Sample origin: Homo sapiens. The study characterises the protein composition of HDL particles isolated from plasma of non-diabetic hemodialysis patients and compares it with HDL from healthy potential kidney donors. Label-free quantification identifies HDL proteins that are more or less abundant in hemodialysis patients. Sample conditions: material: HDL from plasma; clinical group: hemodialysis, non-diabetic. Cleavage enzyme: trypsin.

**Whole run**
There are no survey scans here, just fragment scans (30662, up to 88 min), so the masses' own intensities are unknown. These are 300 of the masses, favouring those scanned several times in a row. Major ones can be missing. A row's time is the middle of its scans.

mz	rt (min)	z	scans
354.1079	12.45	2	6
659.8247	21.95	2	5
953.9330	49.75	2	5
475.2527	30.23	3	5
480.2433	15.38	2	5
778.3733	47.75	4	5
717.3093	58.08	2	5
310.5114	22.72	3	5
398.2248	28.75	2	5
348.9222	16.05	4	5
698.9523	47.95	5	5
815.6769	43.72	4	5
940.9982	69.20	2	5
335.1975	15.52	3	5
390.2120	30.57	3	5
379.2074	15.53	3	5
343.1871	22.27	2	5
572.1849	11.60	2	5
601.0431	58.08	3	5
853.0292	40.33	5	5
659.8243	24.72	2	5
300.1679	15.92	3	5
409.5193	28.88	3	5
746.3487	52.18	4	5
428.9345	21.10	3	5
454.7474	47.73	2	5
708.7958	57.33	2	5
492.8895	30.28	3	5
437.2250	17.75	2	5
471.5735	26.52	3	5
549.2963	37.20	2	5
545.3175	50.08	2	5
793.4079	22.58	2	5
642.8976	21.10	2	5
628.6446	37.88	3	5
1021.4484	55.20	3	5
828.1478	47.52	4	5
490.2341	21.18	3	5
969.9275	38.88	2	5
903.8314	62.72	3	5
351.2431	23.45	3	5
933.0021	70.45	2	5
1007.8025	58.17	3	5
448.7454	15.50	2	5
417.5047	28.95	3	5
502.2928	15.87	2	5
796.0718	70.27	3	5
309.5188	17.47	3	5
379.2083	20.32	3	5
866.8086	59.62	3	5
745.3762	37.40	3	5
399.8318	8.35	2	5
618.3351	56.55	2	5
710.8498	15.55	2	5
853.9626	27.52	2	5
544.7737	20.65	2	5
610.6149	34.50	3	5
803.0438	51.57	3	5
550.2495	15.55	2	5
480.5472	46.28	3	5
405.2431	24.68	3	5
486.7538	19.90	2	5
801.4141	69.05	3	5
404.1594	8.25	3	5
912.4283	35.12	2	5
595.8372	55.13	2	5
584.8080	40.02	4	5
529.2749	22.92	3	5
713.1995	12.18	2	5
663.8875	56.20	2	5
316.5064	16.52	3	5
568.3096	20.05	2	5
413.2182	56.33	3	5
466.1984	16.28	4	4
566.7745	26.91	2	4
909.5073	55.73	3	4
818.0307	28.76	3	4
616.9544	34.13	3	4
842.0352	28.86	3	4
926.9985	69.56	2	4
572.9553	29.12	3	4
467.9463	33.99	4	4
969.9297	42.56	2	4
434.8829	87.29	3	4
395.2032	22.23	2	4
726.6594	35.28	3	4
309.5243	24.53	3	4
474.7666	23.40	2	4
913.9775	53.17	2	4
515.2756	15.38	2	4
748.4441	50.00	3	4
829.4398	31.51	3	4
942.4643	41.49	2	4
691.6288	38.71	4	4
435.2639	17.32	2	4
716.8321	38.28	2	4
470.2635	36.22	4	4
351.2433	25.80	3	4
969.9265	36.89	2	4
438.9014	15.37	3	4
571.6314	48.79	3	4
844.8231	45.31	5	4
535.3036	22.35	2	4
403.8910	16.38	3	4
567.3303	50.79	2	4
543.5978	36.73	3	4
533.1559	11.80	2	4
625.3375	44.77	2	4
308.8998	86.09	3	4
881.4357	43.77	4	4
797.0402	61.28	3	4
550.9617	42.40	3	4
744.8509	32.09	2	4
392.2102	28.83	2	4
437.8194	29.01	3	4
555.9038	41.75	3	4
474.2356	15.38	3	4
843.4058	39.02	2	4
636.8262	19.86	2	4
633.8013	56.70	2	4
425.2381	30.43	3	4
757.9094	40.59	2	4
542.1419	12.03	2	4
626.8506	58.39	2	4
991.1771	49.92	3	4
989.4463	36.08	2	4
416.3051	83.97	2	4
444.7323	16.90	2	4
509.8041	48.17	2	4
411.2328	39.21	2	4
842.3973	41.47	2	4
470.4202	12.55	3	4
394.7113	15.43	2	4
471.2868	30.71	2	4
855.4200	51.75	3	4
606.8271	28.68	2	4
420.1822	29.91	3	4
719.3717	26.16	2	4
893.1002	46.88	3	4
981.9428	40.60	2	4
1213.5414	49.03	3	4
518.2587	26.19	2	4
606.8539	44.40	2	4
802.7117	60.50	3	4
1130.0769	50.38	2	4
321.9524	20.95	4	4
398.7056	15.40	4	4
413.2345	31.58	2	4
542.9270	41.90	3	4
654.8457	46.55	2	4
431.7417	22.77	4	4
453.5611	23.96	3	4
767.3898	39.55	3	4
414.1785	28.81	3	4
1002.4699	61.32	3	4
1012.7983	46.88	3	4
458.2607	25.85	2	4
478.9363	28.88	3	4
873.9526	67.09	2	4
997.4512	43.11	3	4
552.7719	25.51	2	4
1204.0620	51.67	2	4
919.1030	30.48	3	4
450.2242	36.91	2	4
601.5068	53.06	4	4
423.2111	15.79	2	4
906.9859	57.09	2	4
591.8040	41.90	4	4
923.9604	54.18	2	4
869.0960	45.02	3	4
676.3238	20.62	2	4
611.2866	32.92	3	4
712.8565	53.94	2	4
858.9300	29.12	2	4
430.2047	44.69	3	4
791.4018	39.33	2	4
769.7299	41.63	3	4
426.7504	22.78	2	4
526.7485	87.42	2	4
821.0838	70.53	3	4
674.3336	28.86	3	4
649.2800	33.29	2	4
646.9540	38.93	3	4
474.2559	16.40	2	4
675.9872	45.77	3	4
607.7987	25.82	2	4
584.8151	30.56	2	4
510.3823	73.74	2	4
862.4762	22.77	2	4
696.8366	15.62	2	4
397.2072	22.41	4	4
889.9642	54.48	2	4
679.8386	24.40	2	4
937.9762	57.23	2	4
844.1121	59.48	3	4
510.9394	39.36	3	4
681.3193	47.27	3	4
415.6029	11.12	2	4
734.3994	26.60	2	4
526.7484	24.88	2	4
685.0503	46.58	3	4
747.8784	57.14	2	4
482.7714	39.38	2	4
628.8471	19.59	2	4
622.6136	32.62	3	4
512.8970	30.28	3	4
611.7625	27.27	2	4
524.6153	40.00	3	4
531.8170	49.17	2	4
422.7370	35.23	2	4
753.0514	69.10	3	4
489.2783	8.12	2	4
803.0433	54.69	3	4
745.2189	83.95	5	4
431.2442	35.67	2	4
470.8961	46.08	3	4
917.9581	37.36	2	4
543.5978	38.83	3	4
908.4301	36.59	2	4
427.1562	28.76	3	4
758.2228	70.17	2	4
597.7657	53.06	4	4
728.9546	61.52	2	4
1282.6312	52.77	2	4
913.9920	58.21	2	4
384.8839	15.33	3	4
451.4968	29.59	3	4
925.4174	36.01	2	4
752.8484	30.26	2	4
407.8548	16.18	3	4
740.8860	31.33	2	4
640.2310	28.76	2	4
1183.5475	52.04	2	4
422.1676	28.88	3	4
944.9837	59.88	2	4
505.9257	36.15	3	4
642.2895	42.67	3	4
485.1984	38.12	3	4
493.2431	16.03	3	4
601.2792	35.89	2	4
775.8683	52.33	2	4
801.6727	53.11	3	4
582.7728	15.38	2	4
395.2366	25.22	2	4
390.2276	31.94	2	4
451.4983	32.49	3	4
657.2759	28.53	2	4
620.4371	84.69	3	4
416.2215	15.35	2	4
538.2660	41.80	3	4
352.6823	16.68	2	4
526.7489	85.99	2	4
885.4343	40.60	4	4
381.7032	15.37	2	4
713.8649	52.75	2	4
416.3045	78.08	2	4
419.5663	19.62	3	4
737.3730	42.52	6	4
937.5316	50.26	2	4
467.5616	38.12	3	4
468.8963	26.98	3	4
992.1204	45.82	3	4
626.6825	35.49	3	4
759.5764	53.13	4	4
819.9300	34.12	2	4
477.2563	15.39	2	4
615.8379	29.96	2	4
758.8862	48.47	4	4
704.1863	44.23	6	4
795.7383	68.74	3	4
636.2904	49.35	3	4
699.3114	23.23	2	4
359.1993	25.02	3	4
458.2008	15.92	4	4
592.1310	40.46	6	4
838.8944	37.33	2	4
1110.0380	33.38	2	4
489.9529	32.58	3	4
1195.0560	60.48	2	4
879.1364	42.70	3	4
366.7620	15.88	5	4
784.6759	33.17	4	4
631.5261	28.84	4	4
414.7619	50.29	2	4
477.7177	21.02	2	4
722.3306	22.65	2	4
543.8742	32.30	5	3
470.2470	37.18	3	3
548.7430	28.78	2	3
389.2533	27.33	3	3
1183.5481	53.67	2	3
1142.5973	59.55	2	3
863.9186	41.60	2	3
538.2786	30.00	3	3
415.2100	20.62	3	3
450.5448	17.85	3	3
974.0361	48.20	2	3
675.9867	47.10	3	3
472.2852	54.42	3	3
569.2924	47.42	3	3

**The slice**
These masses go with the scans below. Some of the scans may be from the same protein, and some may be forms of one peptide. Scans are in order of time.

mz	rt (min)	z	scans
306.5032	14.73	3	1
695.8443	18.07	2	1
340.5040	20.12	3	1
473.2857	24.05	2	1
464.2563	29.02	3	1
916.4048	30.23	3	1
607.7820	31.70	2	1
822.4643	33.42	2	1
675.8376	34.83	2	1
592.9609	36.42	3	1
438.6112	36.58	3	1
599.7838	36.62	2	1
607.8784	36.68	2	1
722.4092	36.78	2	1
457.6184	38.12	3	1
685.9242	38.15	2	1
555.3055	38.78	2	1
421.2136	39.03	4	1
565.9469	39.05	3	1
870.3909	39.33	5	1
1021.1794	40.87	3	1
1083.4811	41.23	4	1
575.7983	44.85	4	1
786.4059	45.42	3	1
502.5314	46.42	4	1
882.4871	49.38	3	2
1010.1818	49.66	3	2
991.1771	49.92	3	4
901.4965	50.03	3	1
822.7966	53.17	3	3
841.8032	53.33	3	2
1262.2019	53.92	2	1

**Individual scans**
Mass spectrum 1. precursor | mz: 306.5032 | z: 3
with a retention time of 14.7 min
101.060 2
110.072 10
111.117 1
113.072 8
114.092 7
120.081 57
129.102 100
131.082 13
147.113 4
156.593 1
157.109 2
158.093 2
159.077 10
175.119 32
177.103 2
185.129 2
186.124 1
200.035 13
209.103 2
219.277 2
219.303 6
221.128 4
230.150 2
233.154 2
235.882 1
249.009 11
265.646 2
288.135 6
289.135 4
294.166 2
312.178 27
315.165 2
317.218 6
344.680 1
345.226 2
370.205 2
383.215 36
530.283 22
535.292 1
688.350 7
ID: TKGTFAHR, 98%
Peak identities: immonium F 120.081, y3 383.215, y1 175.119, y2 312.178, y4 530.283, internal-GT-CO 131.082, internal-GT 159.077, immonium H 110.072, y6 688.350, internal-AH 209.103, b4-H2O 370.205, b2 230.150, y1-NH3 158.093, y2-H2O 294.166, y4^2 265.646, y1-H2O 157.109, y6^2 344.680, b5 535.292, internal-KG 186.124, y2^2 156.593

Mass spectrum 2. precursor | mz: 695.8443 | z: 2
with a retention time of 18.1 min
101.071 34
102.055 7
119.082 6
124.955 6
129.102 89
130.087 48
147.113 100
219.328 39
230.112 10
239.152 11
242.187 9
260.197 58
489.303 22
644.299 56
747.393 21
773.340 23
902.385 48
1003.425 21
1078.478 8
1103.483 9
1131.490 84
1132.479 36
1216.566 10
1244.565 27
ID: [Carbamidomethyl]-VRESDEETQIK, 55% or VRE[Carbamidomethyl]SDEETQIK, 10% or VRESD[Carbamidomethyl]EETQIK, 5% or something unlisted, 30%
The peaks do not settle the modification site.
Peak identities, taking the likeliest candidate: y1 147.113, a1 129.102, b9 1131.490, y2 260.197, b5 644.299, y1-NH3 130.087, b7 902.385, immonium Q 101.071, b10 1244.565, b6 773.340, y4 489.303, b8 1003.425, y6 747.393, y10-H2O 1216.566, internal-TQ 230.112, y2-H2O 242.187, y9 1078.478, immonium E 102.055

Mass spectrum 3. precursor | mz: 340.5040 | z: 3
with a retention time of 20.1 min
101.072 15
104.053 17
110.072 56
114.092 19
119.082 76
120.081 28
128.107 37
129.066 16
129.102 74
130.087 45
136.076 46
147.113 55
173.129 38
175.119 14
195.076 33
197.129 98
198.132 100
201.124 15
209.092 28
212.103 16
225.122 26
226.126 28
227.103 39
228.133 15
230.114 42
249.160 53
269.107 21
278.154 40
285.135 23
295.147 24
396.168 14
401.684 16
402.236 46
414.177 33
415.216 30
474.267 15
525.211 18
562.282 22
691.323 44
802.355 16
ID: VTQEFHMK, 99%
Peak identities: y1-H2O 129.102, immonium H 110.072, y1 147.113, y1-NH3 130.087, y5 691.323, y2 278.154, a2 173.129, internal-EFH 414.177, y3 415.216, immonium F 120.081, y4 562.282, immonium M 104.053, y6-NH3^2 401.684, y6-NH3 802.355, b2 201.124, immonium Q 101.072, internal-EFH-H2O 396.168

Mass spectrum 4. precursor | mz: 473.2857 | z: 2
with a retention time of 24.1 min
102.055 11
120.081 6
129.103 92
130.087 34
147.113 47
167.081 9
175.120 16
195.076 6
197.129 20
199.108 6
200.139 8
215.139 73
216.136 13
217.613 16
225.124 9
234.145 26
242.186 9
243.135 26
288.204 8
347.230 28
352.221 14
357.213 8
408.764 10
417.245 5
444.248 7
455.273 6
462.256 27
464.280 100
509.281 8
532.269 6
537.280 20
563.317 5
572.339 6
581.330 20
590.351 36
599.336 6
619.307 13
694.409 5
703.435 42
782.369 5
ID: ELLKDLSK, 99%
Peak identities: prec-H2O^2 464.280, y1-H2O 129.103, a2 215.139, y1 147.113, y6 703.435, y5 590.351, y1-NH3 130.087, y3 347.230, y4 462.256, b2 243.135, y2 234.145, b5-H2O 581.330, y6^2 352.221, y2-H2O 216.136, a1 102.055, y7^2 408.764, b2-H2O 225.124, internal-LK 242.186, internal-LKD 357.213, y4-H2O 444.248, b5 599.336, y5-H2O 572.339, b6-H2O 694.409

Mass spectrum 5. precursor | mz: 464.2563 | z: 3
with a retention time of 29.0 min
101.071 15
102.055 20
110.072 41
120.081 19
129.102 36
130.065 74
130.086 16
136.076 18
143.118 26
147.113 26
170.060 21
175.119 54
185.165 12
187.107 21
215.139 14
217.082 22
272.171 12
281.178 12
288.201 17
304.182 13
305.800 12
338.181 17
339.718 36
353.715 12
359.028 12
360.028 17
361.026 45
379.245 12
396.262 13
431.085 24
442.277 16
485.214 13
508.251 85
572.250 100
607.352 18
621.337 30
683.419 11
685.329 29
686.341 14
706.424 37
ID: HKLIDVISM[Oxidation]YR, 98%
Peak identities: y4 572.250, y4-CH4SO 508.251, y1 175.119, immonium H 110.072, b6 706.424, y5-CH4SO 621.337, y5 685.329, immonium Y 136.076, b5 607.352, y2 338.181, y3 485.214, b5^2 304.182, b3 379.245, b6^2 353.715

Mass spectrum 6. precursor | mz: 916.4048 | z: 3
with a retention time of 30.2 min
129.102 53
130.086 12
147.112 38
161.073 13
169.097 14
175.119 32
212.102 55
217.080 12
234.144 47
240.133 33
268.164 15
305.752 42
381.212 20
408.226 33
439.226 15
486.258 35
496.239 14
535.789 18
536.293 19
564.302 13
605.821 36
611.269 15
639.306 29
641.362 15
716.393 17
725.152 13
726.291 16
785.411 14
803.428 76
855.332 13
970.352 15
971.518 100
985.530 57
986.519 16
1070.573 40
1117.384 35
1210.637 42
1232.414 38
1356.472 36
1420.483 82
ID: KGISTSAASPAVGTVGMDM[Oxidation]DEDDDFSK, 98%
Peak identities: b11 971.518, y12 1420.483, b9 803.428, y1-H2O 129.102, y2 234.144, b14-H2O 1210.637, b12 1070.573, y1 147.112, y10 1232.414, b14-H2O^2 605.821, y9 1117.384, b11^2 486.258, y3 381.212, b12^2 13C 536.293, b12^2 535.789, b8 716.393, y6 726.291, internal-PAV 268.164, y8 970.352, y5 611.269, y4 496.239, b2-NH3 169.097, b9-H2O 785.411, y7 855.332, b13^2 564.302, y1-NH3 130.086

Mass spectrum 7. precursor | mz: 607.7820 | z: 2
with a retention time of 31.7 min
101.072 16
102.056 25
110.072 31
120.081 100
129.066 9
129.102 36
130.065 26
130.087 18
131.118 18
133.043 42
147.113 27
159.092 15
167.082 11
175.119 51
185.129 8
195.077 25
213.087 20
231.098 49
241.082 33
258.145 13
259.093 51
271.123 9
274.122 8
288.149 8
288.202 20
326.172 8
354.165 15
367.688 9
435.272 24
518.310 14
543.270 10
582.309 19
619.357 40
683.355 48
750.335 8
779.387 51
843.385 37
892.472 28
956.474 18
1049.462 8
ID: EELC[Carbamidomethyl]TM[Oxidation]FIR, 99%
Peak identities: immonium F 120.081, b2 259.093, y6-CH4SO 779.387, y1 175.119, a2 231.098, y5 683.355, immonium C(cam) 133.043, y5-CH4SO 619.357, y6 843.385, b2-H2O 241.082, y7-CH4SO 892.472, a1 102.056, y3 435.272, y2 288.202, y4 582.309, y7 956.474, b3-H2O 354.165, y4-CH4SO 518.310, internal-LC[Carbamidomethyl] 274.122

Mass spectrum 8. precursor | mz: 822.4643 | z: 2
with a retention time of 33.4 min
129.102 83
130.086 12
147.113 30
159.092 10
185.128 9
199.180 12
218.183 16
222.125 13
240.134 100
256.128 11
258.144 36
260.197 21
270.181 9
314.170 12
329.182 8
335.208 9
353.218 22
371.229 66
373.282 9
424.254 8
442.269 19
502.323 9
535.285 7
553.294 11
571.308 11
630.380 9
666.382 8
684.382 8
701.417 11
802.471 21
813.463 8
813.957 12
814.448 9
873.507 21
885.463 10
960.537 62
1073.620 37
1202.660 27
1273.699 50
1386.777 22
ID: EKIAELSATAQEIIK, 99%
Peak identities: b2-H2O 240.134, y1-H2O 129.102, b3 371.229, y9 960.537, y12 1273.699, y10 1073.620, b2 258.144, y1 147.113, y11 1202.660, b3-H2O 353.218, y13 1386.777, y2 260.197, y7 802.471, y8 873.507, b4 442.269, y1-NH3 130.086, internal-IAE 314.170, prec-NH3^2 813.957, b5-H2O 553.294, y6 701.417, b5 571.308, y5 630.380, y3 373.282, internal-IA 185.128, y4 502.323, b6-H2O 666.382, b4-H2O 424.254, prec-H2O^2 813.463

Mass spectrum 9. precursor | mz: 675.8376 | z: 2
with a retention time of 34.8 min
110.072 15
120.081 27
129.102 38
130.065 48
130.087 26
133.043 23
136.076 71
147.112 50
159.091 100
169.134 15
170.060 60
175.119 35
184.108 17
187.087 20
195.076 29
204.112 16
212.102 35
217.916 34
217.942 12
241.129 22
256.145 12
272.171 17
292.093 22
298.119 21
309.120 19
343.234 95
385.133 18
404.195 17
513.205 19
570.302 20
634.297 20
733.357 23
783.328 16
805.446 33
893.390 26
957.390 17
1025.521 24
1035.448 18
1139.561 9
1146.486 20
ID: NPNGYSFS[Formyl]IPVK, 20% or NPNGYS[Formyl]FSIPVK, 20% or something unlisted, 60%
The peaks do not settle the modification site.
Peak identities, taking the likeliest candidate: y3 343.234, immonium Y 136.076, y1 147.112, y1-H2O 129.102, b2 212.102, y7 805.446, b2-NH3 195.076, immonium F 120.081, y1-NH3 130.087, y9 1025.521, b3-NH3 309.120, a2 184.108, y10 1139.561

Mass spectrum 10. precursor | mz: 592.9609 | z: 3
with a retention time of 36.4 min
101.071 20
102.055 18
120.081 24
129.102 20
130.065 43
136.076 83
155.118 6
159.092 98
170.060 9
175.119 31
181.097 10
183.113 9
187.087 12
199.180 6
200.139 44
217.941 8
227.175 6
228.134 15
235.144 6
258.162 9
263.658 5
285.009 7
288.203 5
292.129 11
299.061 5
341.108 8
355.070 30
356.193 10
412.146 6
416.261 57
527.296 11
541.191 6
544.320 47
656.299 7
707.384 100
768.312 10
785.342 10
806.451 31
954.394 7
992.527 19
ID: NLQN[Deamidated]NAEWVYQGAIR, 50% or NLQNN[Deamidated]AEWVYQGAIR, 45%
The peaks do not settle the modification site.
Peak identities, taking the likeliest candidate: y6 707.384, immonium W 159.092, immonium Y 136.076, y4 416.261, y5 544.320, a2 200.139, y1 175.119, y7 806.451, immonium Q 101.071, y8 992.527, immonium E 102.055, b2 228.134, y5-NH3 527.296, internal-YQ 292.129, b3 356.193, b7-NH3 768.312, b7 785.342, b8-NH3 954.394, b6 656.299, y2 288.203

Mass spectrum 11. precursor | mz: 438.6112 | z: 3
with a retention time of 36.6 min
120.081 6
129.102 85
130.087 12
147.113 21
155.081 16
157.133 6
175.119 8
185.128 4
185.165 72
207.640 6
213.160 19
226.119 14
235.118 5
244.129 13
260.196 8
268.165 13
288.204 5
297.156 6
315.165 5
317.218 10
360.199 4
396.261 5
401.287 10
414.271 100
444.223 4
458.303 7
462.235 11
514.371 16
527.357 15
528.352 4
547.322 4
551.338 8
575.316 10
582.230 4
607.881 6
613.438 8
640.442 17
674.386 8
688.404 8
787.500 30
ID: VLADKFIIPGLK, 99%
Peak identities: y4 414.271, y1-H2O 129.102, a2 185.165, y7 787.500, y1 147.113, b2 213.160, y6 640.442, internal-PG 155.081, y5 527.357, internal-DK 244.129, internal-IPG 268.165, y1-NH3 130.087, internal-ADKF 462.235, y3 317.218, y10^2 551.338, y2 260.196, b6 674.386, y8^2 458.303, immonium F 120.081, y11^2 607.881, y4^2 207.640, internal-LA-CO 157.133, internal-ADK 315.165, y4-H2O 396.261, internal-LA 185.128

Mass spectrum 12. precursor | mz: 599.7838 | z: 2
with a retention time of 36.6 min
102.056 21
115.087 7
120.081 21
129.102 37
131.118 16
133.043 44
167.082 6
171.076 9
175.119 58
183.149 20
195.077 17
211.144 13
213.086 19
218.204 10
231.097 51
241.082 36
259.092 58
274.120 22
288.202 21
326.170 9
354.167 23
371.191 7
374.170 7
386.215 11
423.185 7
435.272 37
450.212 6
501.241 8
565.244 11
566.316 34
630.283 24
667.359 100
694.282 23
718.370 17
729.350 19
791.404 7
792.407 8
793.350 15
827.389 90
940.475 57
Compared with scan 7, the neutral mass is about 16.00 Da lighter. The peaks in common include scan 7's b2, y1, y2 and y3. Shifted by that mass: that scan's y4 to 566.316, y5 to 667.359, y6 to 827.389, y7 to 940.475.
ID: EELC[Carbamidomethyl]TMFIR, 99%
Peak identities: y5 667.359, y6 827.389, y1 175.119, b2 259.092, y7 940.475, a2 231.097, immonium C(cam) 133.043, y3 435.272, b2-H2O 241.082, y4 566.316, b3-H2O 354.167, internal-LC[Carbamidomethyl] 274.120, a1 102.056, y2 288.202, immonium F 120.081
Looks chimeric with: LKSWFEPLVEDM[Oxidation]QR, 3+, precursor 598.63. Ions: y3 450.212, y4 565.244, y5 694.282, b6 791.404, y6 793.350

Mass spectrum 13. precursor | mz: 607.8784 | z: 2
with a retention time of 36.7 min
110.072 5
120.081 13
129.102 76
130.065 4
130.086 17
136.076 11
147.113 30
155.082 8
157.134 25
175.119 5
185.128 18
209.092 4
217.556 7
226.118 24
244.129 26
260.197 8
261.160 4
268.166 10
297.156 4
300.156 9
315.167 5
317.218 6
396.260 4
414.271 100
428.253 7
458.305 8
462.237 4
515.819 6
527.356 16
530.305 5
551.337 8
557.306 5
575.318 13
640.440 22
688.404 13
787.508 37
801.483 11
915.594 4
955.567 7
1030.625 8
Against scan 11, the neutral mass is about 99.07 Da lighter. Recurring here: scan 11's y2, y3, y4, y5, y6, y7, y8^2 and y10^2. Shifted by that mass: that scan's b6 to 575.318 (b5 here).
ID: LADKFIIPGLK, 99%
Peak identities: y4 414.271, y1-H2O 129.102, y7 787.508, y1 147.113, internal-DK 244.129, a2 157.134, y6 640.440, b2 185.128, y1-NH3 130.086, y5 527.356, b6 688.404, immonium F 120.081, b5 575.318, b7 801.483, internal-IPG 268.166, b3 300.156, y8^2 458.305, y10^2 551.337, y9 1030.625, y2 260.197, internal-PG 155.082, b9 955.567, b4 428.253, y9^2 515.819, y3 317.218, b5-H2O 557.306, internal-ADK 315.167, internal-ADKF 462.237, y8 915.594, y4-H2O 396.260, internal-FI 261.160

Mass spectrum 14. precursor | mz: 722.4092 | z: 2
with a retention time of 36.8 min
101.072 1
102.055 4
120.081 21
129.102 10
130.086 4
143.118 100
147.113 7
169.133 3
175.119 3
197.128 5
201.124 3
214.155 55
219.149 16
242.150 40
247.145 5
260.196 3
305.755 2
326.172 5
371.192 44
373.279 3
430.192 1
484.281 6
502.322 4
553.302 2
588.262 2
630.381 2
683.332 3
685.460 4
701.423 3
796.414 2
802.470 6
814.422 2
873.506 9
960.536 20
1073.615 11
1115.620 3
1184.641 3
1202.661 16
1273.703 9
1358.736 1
Relative to scan 8, the neutral mass is about 200.11 Da lighter. Recurring here: scan 8's y5, y6, y7, y8, y9, y10, y11 and y12. Shifted by that mass: that scan's b5 to 371.192 (b3 here).
ID: [Carbamidomethyl]-IAELSATAQEIIK, 85% or something unlisted, 15%
Peak identities: a1 143.118, a2 214.155, b3 371.192, b2 242.150, y9 960.536, y11 1202.661, y10 1073.615, y1-H2O 129.102, y12 1273.703, y8 873.506, y1 147.113, y7 802.470, b4 484.281, y4 502.322, y1-NH3 130.086, immonium E 102.055, y2 260.196, y6 701.423, y11-H2O 1184.641, internal-LS 201.124, y3 373.279, y5 630.381, b8-H2O 796.414, b8 814.422, b5-H2O 553.302, internal-TAQE 430.192, immonium Q 101.072

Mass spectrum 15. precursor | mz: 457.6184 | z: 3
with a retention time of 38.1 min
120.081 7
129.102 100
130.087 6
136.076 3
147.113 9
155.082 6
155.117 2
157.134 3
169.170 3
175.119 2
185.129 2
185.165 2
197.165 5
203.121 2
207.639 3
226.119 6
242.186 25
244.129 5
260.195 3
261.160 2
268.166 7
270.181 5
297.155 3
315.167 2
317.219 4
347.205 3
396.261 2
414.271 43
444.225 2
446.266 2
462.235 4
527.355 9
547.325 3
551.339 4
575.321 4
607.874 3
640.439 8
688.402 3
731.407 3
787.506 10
Relative to scan 11, the neutral mass is about 57.02 Da heavier. Recurring here: scan 11's y3, y4, y4^2, y5, y6, y7, y10^2 and y11^2. Moved by the same mass: scan 11's b2 to 270.181, b6 to 731.407.
ID: [Carbamidomethyl]-VLADKFIIPGLK, 90%
Peak identities: a1 129.102, y4 414.271, a2 242.186, y7 787.506, y1 147.113, y5 527.355, y6 640.439, immonium F 120.081, internal-IPG 268.166, internal-PG 155.082, y1-NH3 130.087, internal-DK 244.129, b2 270.181, internal-ADKF 462.235, y3 317.219, y10^2 551.339, y4^2 207.639, y2 260.195, b6 731.407, internal-LA-CO 157.134, y11^2 607.874, b10-H2O^2 547.325, y4-H2O 396.261, internal-ADK 315.167, internal-LA 185.129, internal-FI 261.160

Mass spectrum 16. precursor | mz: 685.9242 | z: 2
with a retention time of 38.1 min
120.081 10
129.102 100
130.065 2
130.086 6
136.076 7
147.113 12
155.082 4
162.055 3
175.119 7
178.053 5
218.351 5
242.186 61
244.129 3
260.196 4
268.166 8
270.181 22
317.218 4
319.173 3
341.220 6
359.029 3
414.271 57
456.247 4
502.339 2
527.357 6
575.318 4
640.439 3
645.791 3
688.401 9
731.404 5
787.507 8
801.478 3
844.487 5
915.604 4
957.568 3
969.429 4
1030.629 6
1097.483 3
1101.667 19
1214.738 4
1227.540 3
The same neutral mass as scan 15, in a different charge state and at about the same time. The peaks in common include scan 15's b6, y1, y2, y3, y4, y5, y6 and y7.
ID: [Carbamidomethyl]-VLADKFIIPGLK, 90%
Peak identities: a1 129.102, a2 242.186, y4 414.271, b2 270.181, y10 1101.667, y1 147.113, immonium F 120.081, internal-IPG 268.166, y7 787.507, b3 341.220, y1-NH3 130.086, y5 527.357, y9 1030.629, b7 844.487, b6 731.404, internal-PG 155.082, y8 915.604, b4 456.247, y2 260.196, y11 1214.738, y3 317.218, b8 957.568, y6 640.439, internal-DK 244.129, internal-KFII 502.339

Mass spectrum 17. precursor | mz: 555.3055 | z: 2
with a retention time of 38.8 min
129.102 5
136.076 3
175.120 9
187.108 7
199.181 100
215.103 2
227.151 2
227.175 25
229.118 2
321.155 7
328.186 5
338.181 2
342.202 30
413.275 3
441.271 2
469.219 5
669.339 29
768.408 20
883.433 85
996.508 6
ID: LIDVISMYR, 99%
Peak identities: a2 199.181, y7 883.433, b3 342.202, y5 669.339, b2 227.175, y6 768.408, y1 175.120, internal-DV-CO 187.108, y2-NH3 321.155, y8 996.508, internal-IDV 328.186, y3 469.219, immonium Y 136.076, a4 413.275, internal-DV 215.103, internal-ID 229.118, b4 441.271, y2 338.181

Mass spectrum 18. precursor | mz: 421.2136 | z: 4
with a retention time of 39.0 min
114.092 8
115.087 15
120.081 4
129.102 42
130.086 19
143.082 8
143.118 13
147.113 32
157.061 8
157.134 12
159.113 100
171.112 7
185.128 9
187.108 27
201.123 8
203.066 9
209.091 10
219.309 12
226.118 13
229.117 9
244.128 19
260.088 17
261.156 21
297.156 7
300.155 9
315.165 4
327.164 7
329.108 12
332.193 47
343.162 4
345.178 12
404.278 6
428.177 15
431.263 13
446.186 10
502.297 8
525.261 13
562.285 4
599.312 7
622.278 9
ID: SVSDGIAALDLNAVANK, carrying an aluminium ion in place of three protons (+23.958 Da) at an undetermined site, 90%
Peak identities: a2 159.113, y3 332.193, y1-H2O 129.102, y1 147.113, b2 187.108, y2 261.156, y2-NH3 244.128, y1-NH3 130.086, internal-SDG 260.088, b5-H2O 428.177, internal-AA-CO 115.087, y4 431.263, internal-GI-CO 143.118, internal-IA-CO 157.134, b5 446.186, internal-IA 185.128, internal-SD 203.066, internal-AA 143.082, y5 502.297, y6-NH3 599.312, internal-GI 171.112, y3-NH3 315.165, y11^2 562.285

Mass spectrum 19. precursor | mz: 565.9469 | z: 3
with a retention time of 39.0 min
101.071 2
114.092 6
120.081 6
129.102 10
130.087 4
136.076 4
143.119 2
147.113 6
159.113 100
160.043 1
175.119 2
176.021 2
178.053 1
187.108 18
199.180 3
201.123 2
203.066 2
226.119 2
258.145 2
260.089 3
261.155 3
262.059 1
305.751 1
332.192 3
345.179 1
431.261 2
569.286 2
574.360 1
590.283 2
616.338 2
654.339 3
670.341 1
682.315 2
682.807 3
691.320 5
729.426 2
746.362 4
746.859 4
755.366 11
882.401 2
Against scan 18, this peptide measures about 13.99 Da heavier. The peaks in common include scan 18's b2, y1, y2, y3 and y4. Moved by the same mass, divided by the ion's charge: scan 18's y11^2 to 569.286.
ID: SVSDGIAALDLNAVANK and a calcium ion in place of two protons (+37.947 Da), position not fixed by the fragments, 90%
Peak identities: a2 159.113, b2 187.108, y15^2 755.366, y1-H2O 129.102, y1 147.113, y1-NH3 130.087, y15-NH3^2 746.859, y15-H2O^2 746.362, y13^2 654.339, y3 332.192, internal-SDG 260.089, y2 261.155, y7 729.426, y6 616.338, y11^2 569.286, y4 431.261, y8 882.401, internal-SD 203.066

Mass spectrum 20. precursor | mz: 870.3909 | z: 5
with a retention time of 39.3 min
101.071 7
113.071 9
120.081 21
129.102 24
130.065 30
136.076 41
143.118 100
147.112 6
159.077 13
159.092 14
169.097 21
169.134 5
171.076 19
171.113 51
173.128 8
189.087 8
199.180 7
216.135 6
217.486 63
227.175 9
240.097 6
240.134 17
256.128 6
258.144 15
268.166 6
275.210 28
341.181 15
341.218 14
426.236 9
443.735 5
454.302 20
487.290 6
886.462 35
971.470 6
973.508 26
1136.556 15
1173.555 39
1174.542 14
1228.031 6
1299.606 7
ID: GISTSAASPAVGTVGMDM[Oxidation]DEDDDFSKWNFYYSPQSSPDKK isolated at M+1, 25% or GISTSAASPAVGTVGM[Oxidation]DMDEDDDFSKWNFYYSPQSSPDKK isolated at M+1, 25% or GISTSAASPAVGTVGMDMDEDDDFSKW[Oxidation]NFYYSPQSSPDKK isolated at M+1, 10% or something unlisted, 40%
The peaks do not settle the modification site.
Peak identities, taking the likeliest candidate: a2 143.118, b2 171.113, immonium Y 136.076, y8 886.462, y2 275.210, y9 973.508, y1-H2O 129.102, internal-PA 169.097, immonium F 120.081, internal-ST-H2O 171.076, b3-H2O 240.134, b3 258.144, y10 1136.556, b4-H2O 341.181, immonium W 159.092, internal-SA 159.077, internal-PAVGT 426.236, internal-ST 189.087, immonium Q 101.071, y11 1299.606, internal-ASP 256.128, internal-PAV 268.166, y4 487.290, y1 147.112, internal-SK 216.135, y8^2 443.735

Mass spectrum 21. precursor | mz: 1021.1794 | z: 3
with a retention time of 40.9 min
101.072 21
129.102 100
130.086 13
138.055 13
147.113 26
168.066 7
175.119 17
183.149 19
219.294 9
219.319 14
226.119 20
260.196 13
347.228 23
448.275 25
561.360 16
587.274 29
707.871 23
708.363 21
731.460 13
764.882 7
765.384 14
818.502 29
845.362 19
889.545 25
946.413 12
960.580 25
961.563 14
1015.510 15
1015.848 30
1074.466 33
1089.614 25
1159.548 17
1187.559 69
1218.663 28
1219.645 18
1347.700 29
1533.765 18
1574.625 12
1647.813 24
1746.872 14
ID: VRESDEETQIKVNWEEEAASGLLTSLK, 99%
Peak identities: y1-H2O 129.102, b10 1187.559, b9 1074.466, prec-NH3^3 13C 1015.848, y13 1347.700, y8 818.502, b5 587.274, y12 1218.663, y1 147.113, y4 448.275, y11 1089.614, y9 889.545, y10 960.580, y15 1647.813, y3 347.228, b12^2 707.871, immonium Q 101.072, b7 845.362, y14 1533.765, y5 561.360, prec-NH3^3 1015.510, y16 1746.872, y1-NH3 130.086, y7 731.460, y2 260.196, b8 946.413, b13^2 764.882

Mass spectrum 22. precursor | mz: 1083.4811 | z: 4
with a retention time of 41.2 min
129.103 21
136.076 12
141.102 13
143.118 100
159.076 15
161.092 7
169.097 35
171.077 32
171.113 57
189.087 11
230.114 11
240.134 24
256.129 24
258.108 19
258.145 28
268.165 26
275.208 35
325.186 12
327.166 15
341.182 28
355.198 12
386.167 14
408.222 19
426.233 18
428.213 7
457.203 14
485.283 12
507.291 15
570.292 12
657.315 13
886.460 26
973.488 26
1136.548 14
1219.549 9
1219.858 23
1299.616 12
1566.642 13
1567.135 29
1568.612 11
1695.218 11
ID: GISTSAASPAVGTVGMDMDEDDDFSKWNFYYSPQSSPDKK, 90%
Peak identities: a2 143.118, b2 171.113, y2 275.208, internal-PA 169.097, internal-ST-H2O 171.077, y26^2 13C 1567.135, b4-H2O 341.182, b3 258.145, internal-PAV 268.165, y9 973.488, y8 886.460, b3-H2O 240.134, internal-ASP 256.129, y1-H2O 129.103, internal-PAVGT 426.233, internal-SA 159.076, internal-AASP 327.166, y10 1136.548, internal-PA-CO 141.102, y26^2 1566.642, b8-H2O 657.315, internal-PAVG 325.186, immonium Y 136.076, internal-SPAV 355.198, y11 1299.616, b7-H2O 570.292, y29^2 1695.218, internal-ST 189.087, internal-SAA 230.114, y32^3 1219.549, internal-ST-CO 161.092, b5-H2O 428.213

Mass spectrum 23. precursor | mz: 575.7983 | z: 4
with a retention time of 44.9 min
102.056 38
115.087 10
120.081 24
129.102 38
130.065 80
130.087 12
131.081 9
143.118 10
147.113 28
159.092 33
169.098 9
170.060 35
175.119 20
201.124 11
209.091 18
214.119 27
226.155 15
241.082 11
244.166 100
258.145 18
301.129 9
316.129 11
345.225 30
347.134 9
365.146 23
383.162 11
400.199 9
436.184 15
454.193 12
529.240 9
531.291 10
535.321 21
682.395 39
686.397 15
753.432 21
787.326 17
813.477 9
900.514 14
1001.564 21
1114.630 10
ID: VNWEEEAASGLLTSLKDNVPK, 99%
Peak identities: y2 244.166, y6-H2O 682.395, immonium E 102.056, y1-H2O 129.102, immonium W 159.092, y1 147.113, b2 214.119, y9 1001.564, internal-SGL 258.145, b6 787.326, y2-H2O 226.155, y13^2 686.397, y8 900.514, y1-NH3 130.087, internal-SL 201.124, internal-WE 316.129, b4 529.240, b3 400.199, y7 813.477, internal-NW 301.129

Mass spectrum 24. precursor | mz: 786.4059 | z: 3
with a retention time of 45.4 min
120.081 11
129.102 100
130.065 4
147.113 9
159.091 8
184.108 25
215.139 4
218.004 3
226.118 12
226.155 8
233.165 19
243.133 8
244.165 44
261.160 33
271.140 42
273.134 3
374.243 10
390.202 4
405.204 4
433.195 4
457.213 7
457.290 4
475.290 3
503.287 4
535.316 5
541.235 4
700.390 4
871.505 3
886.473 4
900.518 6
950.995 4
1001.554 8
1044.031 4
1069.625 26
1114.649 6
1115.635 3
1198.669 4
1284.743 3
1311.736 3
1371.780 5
Against scan 23, the neutral mass is about 57.03 Da heavier. Recurring here: scan 23's y1, y2, y8 and y9.
ID: [Carbamidomethyl]-VNWEEEAASGLLTSLKDNVPK, 70% or something unlisted, 30%
Peak identities: a1 129.102, y2 244.165, b2 271.140, y1 147.113, immonium W 159.091, y9 1001.554, y2-H2O 226.155, b3 457.213, y10 1114.649, y8 900.518, y13 1371.780, y19^2 1044.031, y17^2 886.473, y18^2 950.995, y6 700.390, internal-LT 215.139, y12 1284.743

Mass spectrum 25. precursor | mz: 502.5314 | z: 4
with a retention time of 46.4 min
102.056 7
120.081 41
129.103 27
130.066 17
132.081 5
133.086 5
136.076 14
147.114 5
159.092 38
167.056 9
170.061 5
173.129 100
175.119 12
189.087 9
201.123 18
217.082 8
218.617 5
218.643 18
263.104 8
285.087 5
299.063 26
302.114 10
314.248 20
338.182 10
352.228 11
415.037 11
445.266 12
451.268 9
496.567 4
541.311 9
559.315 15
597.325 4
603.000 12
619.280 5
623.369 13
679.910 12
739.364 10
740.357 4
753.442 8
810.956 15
ID: SLWDFLKLDVTTSIGRR, 99%
Peak identities: a2 173.129, immonium F 120.081, immonium W 159.092, b2 201.123, y14^2 810.956, y10^2 559.315, y11^2 623.369, y15^3 603.000, y8^2 445.266, y1 175.119, y12^2 679.910, internal-WD 302.114, internal-TS 189.087, y13^2 753.442, internal-DF 263.104

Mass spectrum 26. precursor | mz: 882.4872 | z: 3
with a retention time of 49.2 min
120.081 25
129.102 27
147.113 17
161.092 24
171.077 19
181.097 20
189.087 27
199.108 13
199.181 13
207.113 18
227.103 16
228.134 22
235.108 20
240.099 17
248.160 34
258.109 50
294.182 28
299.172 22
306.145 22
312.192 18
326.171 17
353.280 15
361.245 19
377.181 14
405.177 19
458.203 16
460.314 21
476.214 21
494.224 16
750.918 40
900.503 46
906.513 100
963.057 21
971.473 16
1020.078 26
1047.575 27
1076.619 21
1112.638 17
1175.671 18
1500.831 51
ID: TSSFALNLPTLPEVKFPEVDVLTK, 99%
Peak identities: y16^2 906.513, y13 1500.831, b3-H2O 258.109, y8 900.503, y13^2 750.918, y2 248.160, internal-LPT-H2O 294.182, y9 1047.575, b2 189.087, y1-H2O 129.102, y18^2 1020.078, immonium F 120.081, a2 161.092, internal-ALN 299.172, internal-LN 228.134, internal-SFA 306.145, y4 460.314, y19^2 1076.619, y17^2 963.057, b5-H2O 476.214, internal-PT-H2O 181.097, internal-SF 235.108, b2-H2O 171.077, y3 361.245, b4-H2O 405.177, internal-SF-CO 207.113, y10 1175.671, internal-LPT 312.192, y1 147.113, internal-PEV 326.171, b5 494.224, internal-PE 227.103, internal-PT 199.108

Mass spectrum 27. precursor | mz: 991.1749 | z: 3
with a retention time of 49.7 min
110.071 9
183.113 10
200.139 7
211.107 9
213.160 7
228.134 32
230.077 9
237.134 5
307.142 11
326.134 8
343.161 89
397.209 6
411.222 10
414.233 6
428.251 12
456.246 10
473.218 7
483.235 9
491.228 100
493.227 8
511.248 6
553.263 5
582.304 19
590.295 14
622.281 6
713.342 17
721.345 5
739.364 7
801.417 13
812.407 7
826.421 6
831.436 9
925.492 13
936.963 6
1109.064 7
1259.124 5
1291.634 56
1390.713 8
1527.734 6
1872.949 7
ID: LNDLNSVLVMPTFHVPFTDLQVPSC[Carbamidomethyl]K, 90%
Peak identities: y4 491.228, b3 343.161, y11 1291.634, b2 228.134, internal-PTFHV 582.304, y5 590.295, a4 428.251, y2 307.142, b4 456.246, internal-PTFH 483.235, immonium H 110.071, y7 831.436, internal-ND 230.077, b2-NH3 211.107, b3-NH3 326.134, y12 1390.713, internal-VL 213.160, y16 1872.949, a2 200.139, y4-H2O 473.218, b7-NH3 739.364, internal-LNSV 414.233, y16^2 936.963, internal-HV 237.134, b5-NH3 553.263

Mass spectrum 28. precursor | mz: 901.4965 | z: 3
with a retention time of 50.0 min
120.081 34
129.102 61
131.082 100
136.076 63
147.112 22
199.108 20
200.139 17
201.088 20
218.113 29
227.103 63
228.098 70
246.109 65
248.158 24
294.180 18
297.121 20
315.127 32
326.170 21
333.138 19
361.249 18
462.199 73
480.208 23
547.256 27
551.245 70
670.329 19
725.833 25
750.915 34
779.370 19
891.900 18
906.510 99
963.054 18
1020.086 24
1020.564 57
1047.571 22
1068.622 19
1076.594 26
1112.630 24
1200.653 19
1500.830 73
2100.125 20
Compared with scan 26, the neutral mass is about 57.03 Da heavier. Shared peaks include that scan's y2, y3, y9, y13, y13^2, y16^2, y17^2 and y18^2. Shifted by that mass: that scan's b2 to 246.109, b5 to 551.245.
ID: [Carbamidomethyl]-TSSFALNLPTLPEVKFPEVDVLTK, 75% or something unlisted, 25%
Peak identities: a1 131.082, y16^2 906.510, y13 1500.830, b4-H2O 462.199, b2-H2O 228.098, b5 551.245, b2 246.109, internal-PE 227.103, y1-H2O 129.102, immonium F 120.081, y13^2 750.915, b3-H2O 315.127, a2 218.113, y2 248.158, y18^2 1020.086, b4 480.208, y1 147.112, y9 1047.571, internal-PEV 326.170, internal-PT 199.108, b3 333.138, y17^2 963.054, y3 361.249

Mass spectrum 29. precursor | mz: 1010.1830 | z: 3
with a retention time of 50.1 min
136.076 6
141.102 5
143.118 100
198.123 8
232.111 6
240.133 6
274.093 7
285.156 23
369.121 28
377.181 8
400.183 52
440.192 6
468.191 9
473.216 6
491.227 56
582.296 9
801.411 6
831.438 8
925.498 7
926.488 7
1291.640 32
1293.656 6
ID: [Carbamidomethyl]-LNDLNSVLVMPTFHVPFTDLQVPSC[Carbamidomethyl]K, 40% or something unlisted, 60%
Peak identities: a1 143.118, y4 491.227, b3 400.183, y11 1291.640, b2 285.156, y7 831.438, b8 926.488, y4-H2O 473.216

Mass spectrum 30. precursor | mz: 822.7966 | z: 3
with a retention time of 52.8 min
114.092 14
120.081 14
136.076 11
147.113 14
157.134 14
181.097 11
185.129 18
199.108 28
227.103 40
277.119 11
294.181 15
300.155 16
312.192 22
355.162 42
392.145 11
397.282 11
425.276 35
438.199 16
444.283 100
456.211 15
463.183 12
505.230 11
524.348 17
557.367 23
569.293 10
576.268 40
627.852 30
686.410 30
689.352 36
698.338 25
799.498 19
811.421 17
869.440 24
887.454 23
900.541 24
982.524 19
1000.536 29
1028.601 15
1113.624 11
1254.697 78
ID: IADFELPTIIVPEQTIEIPSIK, 99%
Peak identities: y4 444.283, y11 1254.697, internal-PEQ 355.162, b5 576.268, internal-PE 227.103, b6 689.352, internal-LPTI 425.276, y11^2 627.852, y6 686.410, b9 1000.536, internal-PT 199.108, internal-PEQTIE 698.338, y8 900.541, b8-H2O 869.440, y5 557.367, b8 887.454, internal-LPT 312.192, b9-H2O 982.524, y7 799.498, b2 185.129, internal-PTIIV 524.348, b3 300.155, internal-LPT-H2O 294.181, y9 1028.601, internal-PEQT 456.211, a2 157.134, immonium F 120.081, y1 147.113, internal-ADFE 463.183, b10 1113.624, internal-FE 277.119, internal-DFE 392.145, internal-PT-H2O 181.097, internal-DFEL 505.230, internal-PEQTI 569.293

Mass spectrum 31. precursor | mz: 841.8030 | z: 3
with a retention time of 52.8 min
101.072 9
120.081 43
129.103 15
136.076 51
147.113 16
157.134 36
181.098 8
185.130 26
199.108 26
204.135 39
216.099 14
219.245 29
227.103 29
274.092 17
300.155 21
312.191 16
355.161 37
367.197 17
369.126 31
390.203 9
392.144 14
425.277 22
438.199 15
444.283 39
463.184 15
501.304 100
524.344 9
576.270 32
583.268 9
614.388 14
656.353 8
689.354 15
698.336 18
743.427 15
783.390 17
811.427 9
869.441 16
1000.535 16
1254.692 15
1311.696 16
ID: unidentified

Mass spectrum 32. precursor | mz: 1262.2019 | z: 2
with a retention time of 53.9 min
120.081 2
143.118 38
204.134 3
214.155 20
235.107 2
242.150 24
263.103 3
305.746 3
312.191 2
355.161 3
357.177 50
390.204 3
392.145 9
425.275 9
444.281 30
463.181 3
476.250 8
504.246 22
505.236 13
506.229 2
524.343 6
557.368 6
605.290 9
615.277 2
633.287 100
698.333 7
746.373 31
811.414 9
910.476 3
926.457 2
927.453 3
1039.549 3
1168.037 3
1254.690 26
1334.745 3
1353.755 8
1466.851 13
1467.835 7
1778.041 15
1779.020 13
ID: [Carbamidomethyl]-IADFELPTIIVPEQTIEIPSIK, 40% or something unlisted, 60%
Peak identities: b5 633.287, b3 357.177, a1 143.118, b6 746.373, y4 444.281, y11 1254.690, b2 242.150, b4 504.246, a2 214.155, y16 1778.041, y13 1466.851, a5 605.290, internal-DFE 392.145, internal-LPTI 425.275, a4 476.250, y12 1353.755, internal-PEQTIE 698.333, internal-PTIIV 524.343, y5 557.368, internal-FEL 390.204, internal-DF 263.103, internal-PEQ 355.161, internal-ADFE 463.181, b9-H2O 1039.549, internal-DF-CO 235.107, b8-H2O 926.457, internal-LPT 312.191, b5-H2O 615.277, immonium F 120.081

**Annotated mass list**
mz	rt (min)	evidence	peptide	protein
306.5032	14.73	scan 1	TKGTFAHR	APOB
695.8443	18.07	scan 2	[Carbamidomethyl]-VRESDEETQIK (uncertain)	APOB, if the peptide is right
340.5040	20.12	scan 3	VTQEFHMK	APOB
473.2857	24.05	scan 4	ELLKDLSK	APOB
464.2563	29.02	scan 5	HKLIDVISM[Oxidation]YR	APOB
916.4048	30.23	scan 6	KGISTSAASPAVGTVGMDM[Oxidation]DEDDDFSK	APOB
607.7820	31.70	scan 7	EELC[Carbamidomethyl]TM[Oxidation]FIR	APOB
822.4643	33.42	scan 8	EKIAELSATAQEIIK	APOB
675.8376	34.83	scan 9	NPNGYSFS[Formyl]IPVK (only a guess)	APOB, if the peptide is right
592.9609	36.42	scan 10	NLQN[Deamidated]NAEWVYQGAIR (site uncertain)	APOB
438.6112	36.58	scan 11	VLADKFIIPGLK	APOB
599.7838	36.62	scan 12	EELC[Carbamidomethyl]TMFIR	APOB
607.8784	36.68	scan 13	LADKFIIPGLK	APOB
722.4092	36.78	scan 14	[Carbamidomethyl]-IAELSATAQEIIK	APOB
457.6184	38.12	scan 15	[Carbamidomethyl]-VLADKFIIPGLK	APOB
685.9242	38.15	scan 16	[Carbamidomethyl]-VLADKFIIPGLK	APOB
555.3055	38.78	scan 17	LIDVISMYR	APOB
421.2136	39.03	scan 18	SVSDGIAALDLNAVANK with an aluminium ion in place of three protons (+23.958 Da) (unlocalised)	APOB
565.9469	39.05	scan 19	SVSDGIAALDLNAVANK, carrying a calcium ion in place of two protons (+37.947 Da) at an undetermined site	APOB
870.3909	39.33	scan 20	GISTSAASPAVGTVGMDM[Oxidation]DEDDDFSKWNFYYSPQSSPDKK isolated at M+1 (only a guess)	APOB, if the peptide is right
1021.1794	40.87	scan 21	VRESDEETQIKVNWEEEAASGLLTSLK	APOB
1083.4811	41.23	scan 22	GISTSAASPAVGTVGMDMDEDDDFSKWNFYYSPQSSPDKK	APOB
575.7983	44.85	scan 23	VNWEEEAASGLLTSLKDNVPK	APOB
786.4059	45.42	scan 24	[Carbamidomethyl]-VNWEEEAASGLLTSLKDNVPK (uncertain)	APOB, if the peptide is right
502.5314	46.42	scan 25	SLWDFLKLDVTTSIGRR	APOB
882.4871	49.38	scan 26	TSSFALNLPTLPEVKFPEVDVLTK	APOB
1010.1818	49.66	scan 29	[Carbamidomethyl]-LNDLNSVLVMPTFHVPFTDLQVPSC[Carbamidomethyl]K (only a guess)	APOB, if the peptide is right
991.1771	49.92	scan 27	LNDLNSVLVMPTFHVPFTDLQVPSC[Carbamidomethyl]K	APOB
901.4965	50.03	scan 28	[Carbamidomethyl]-TSSFALNLPTLPEVKFPEVDVLTK (uncertain)	APOB, if the peptide is right
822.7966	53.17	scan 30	IADFELPTIIVPEQTIEIPSIK	APOB
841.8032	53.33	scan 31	unknown	-
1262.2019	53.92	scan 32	[Carbamidomethyl]-IADFELPTIIVPEQTIEIPSIK (only a guess)	APOB, if the peptide is right

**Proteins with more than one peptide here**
- Scans 1, 3, 4, 5, 6, 7, 8, 10, 11, 12, 13, 14, 15, 16, 17, 18, 19, 21, 22, 23, 25, 26, 27 and 30: 20 peptides of Apolipoprotein B-100 (APOB, P04114). These scans cover residues 3683-3699, 3725-3762, 3776-3799, 3830-3868, 3945-3952, 3995-4035, 4045-4076, 4107-4121, 4178-4185, 4214-4222, 4260-4278 and 4464-4478 of its 4563 residues. Scans 2, 9, 20, 24, 28, 29 and 32 may belong here too.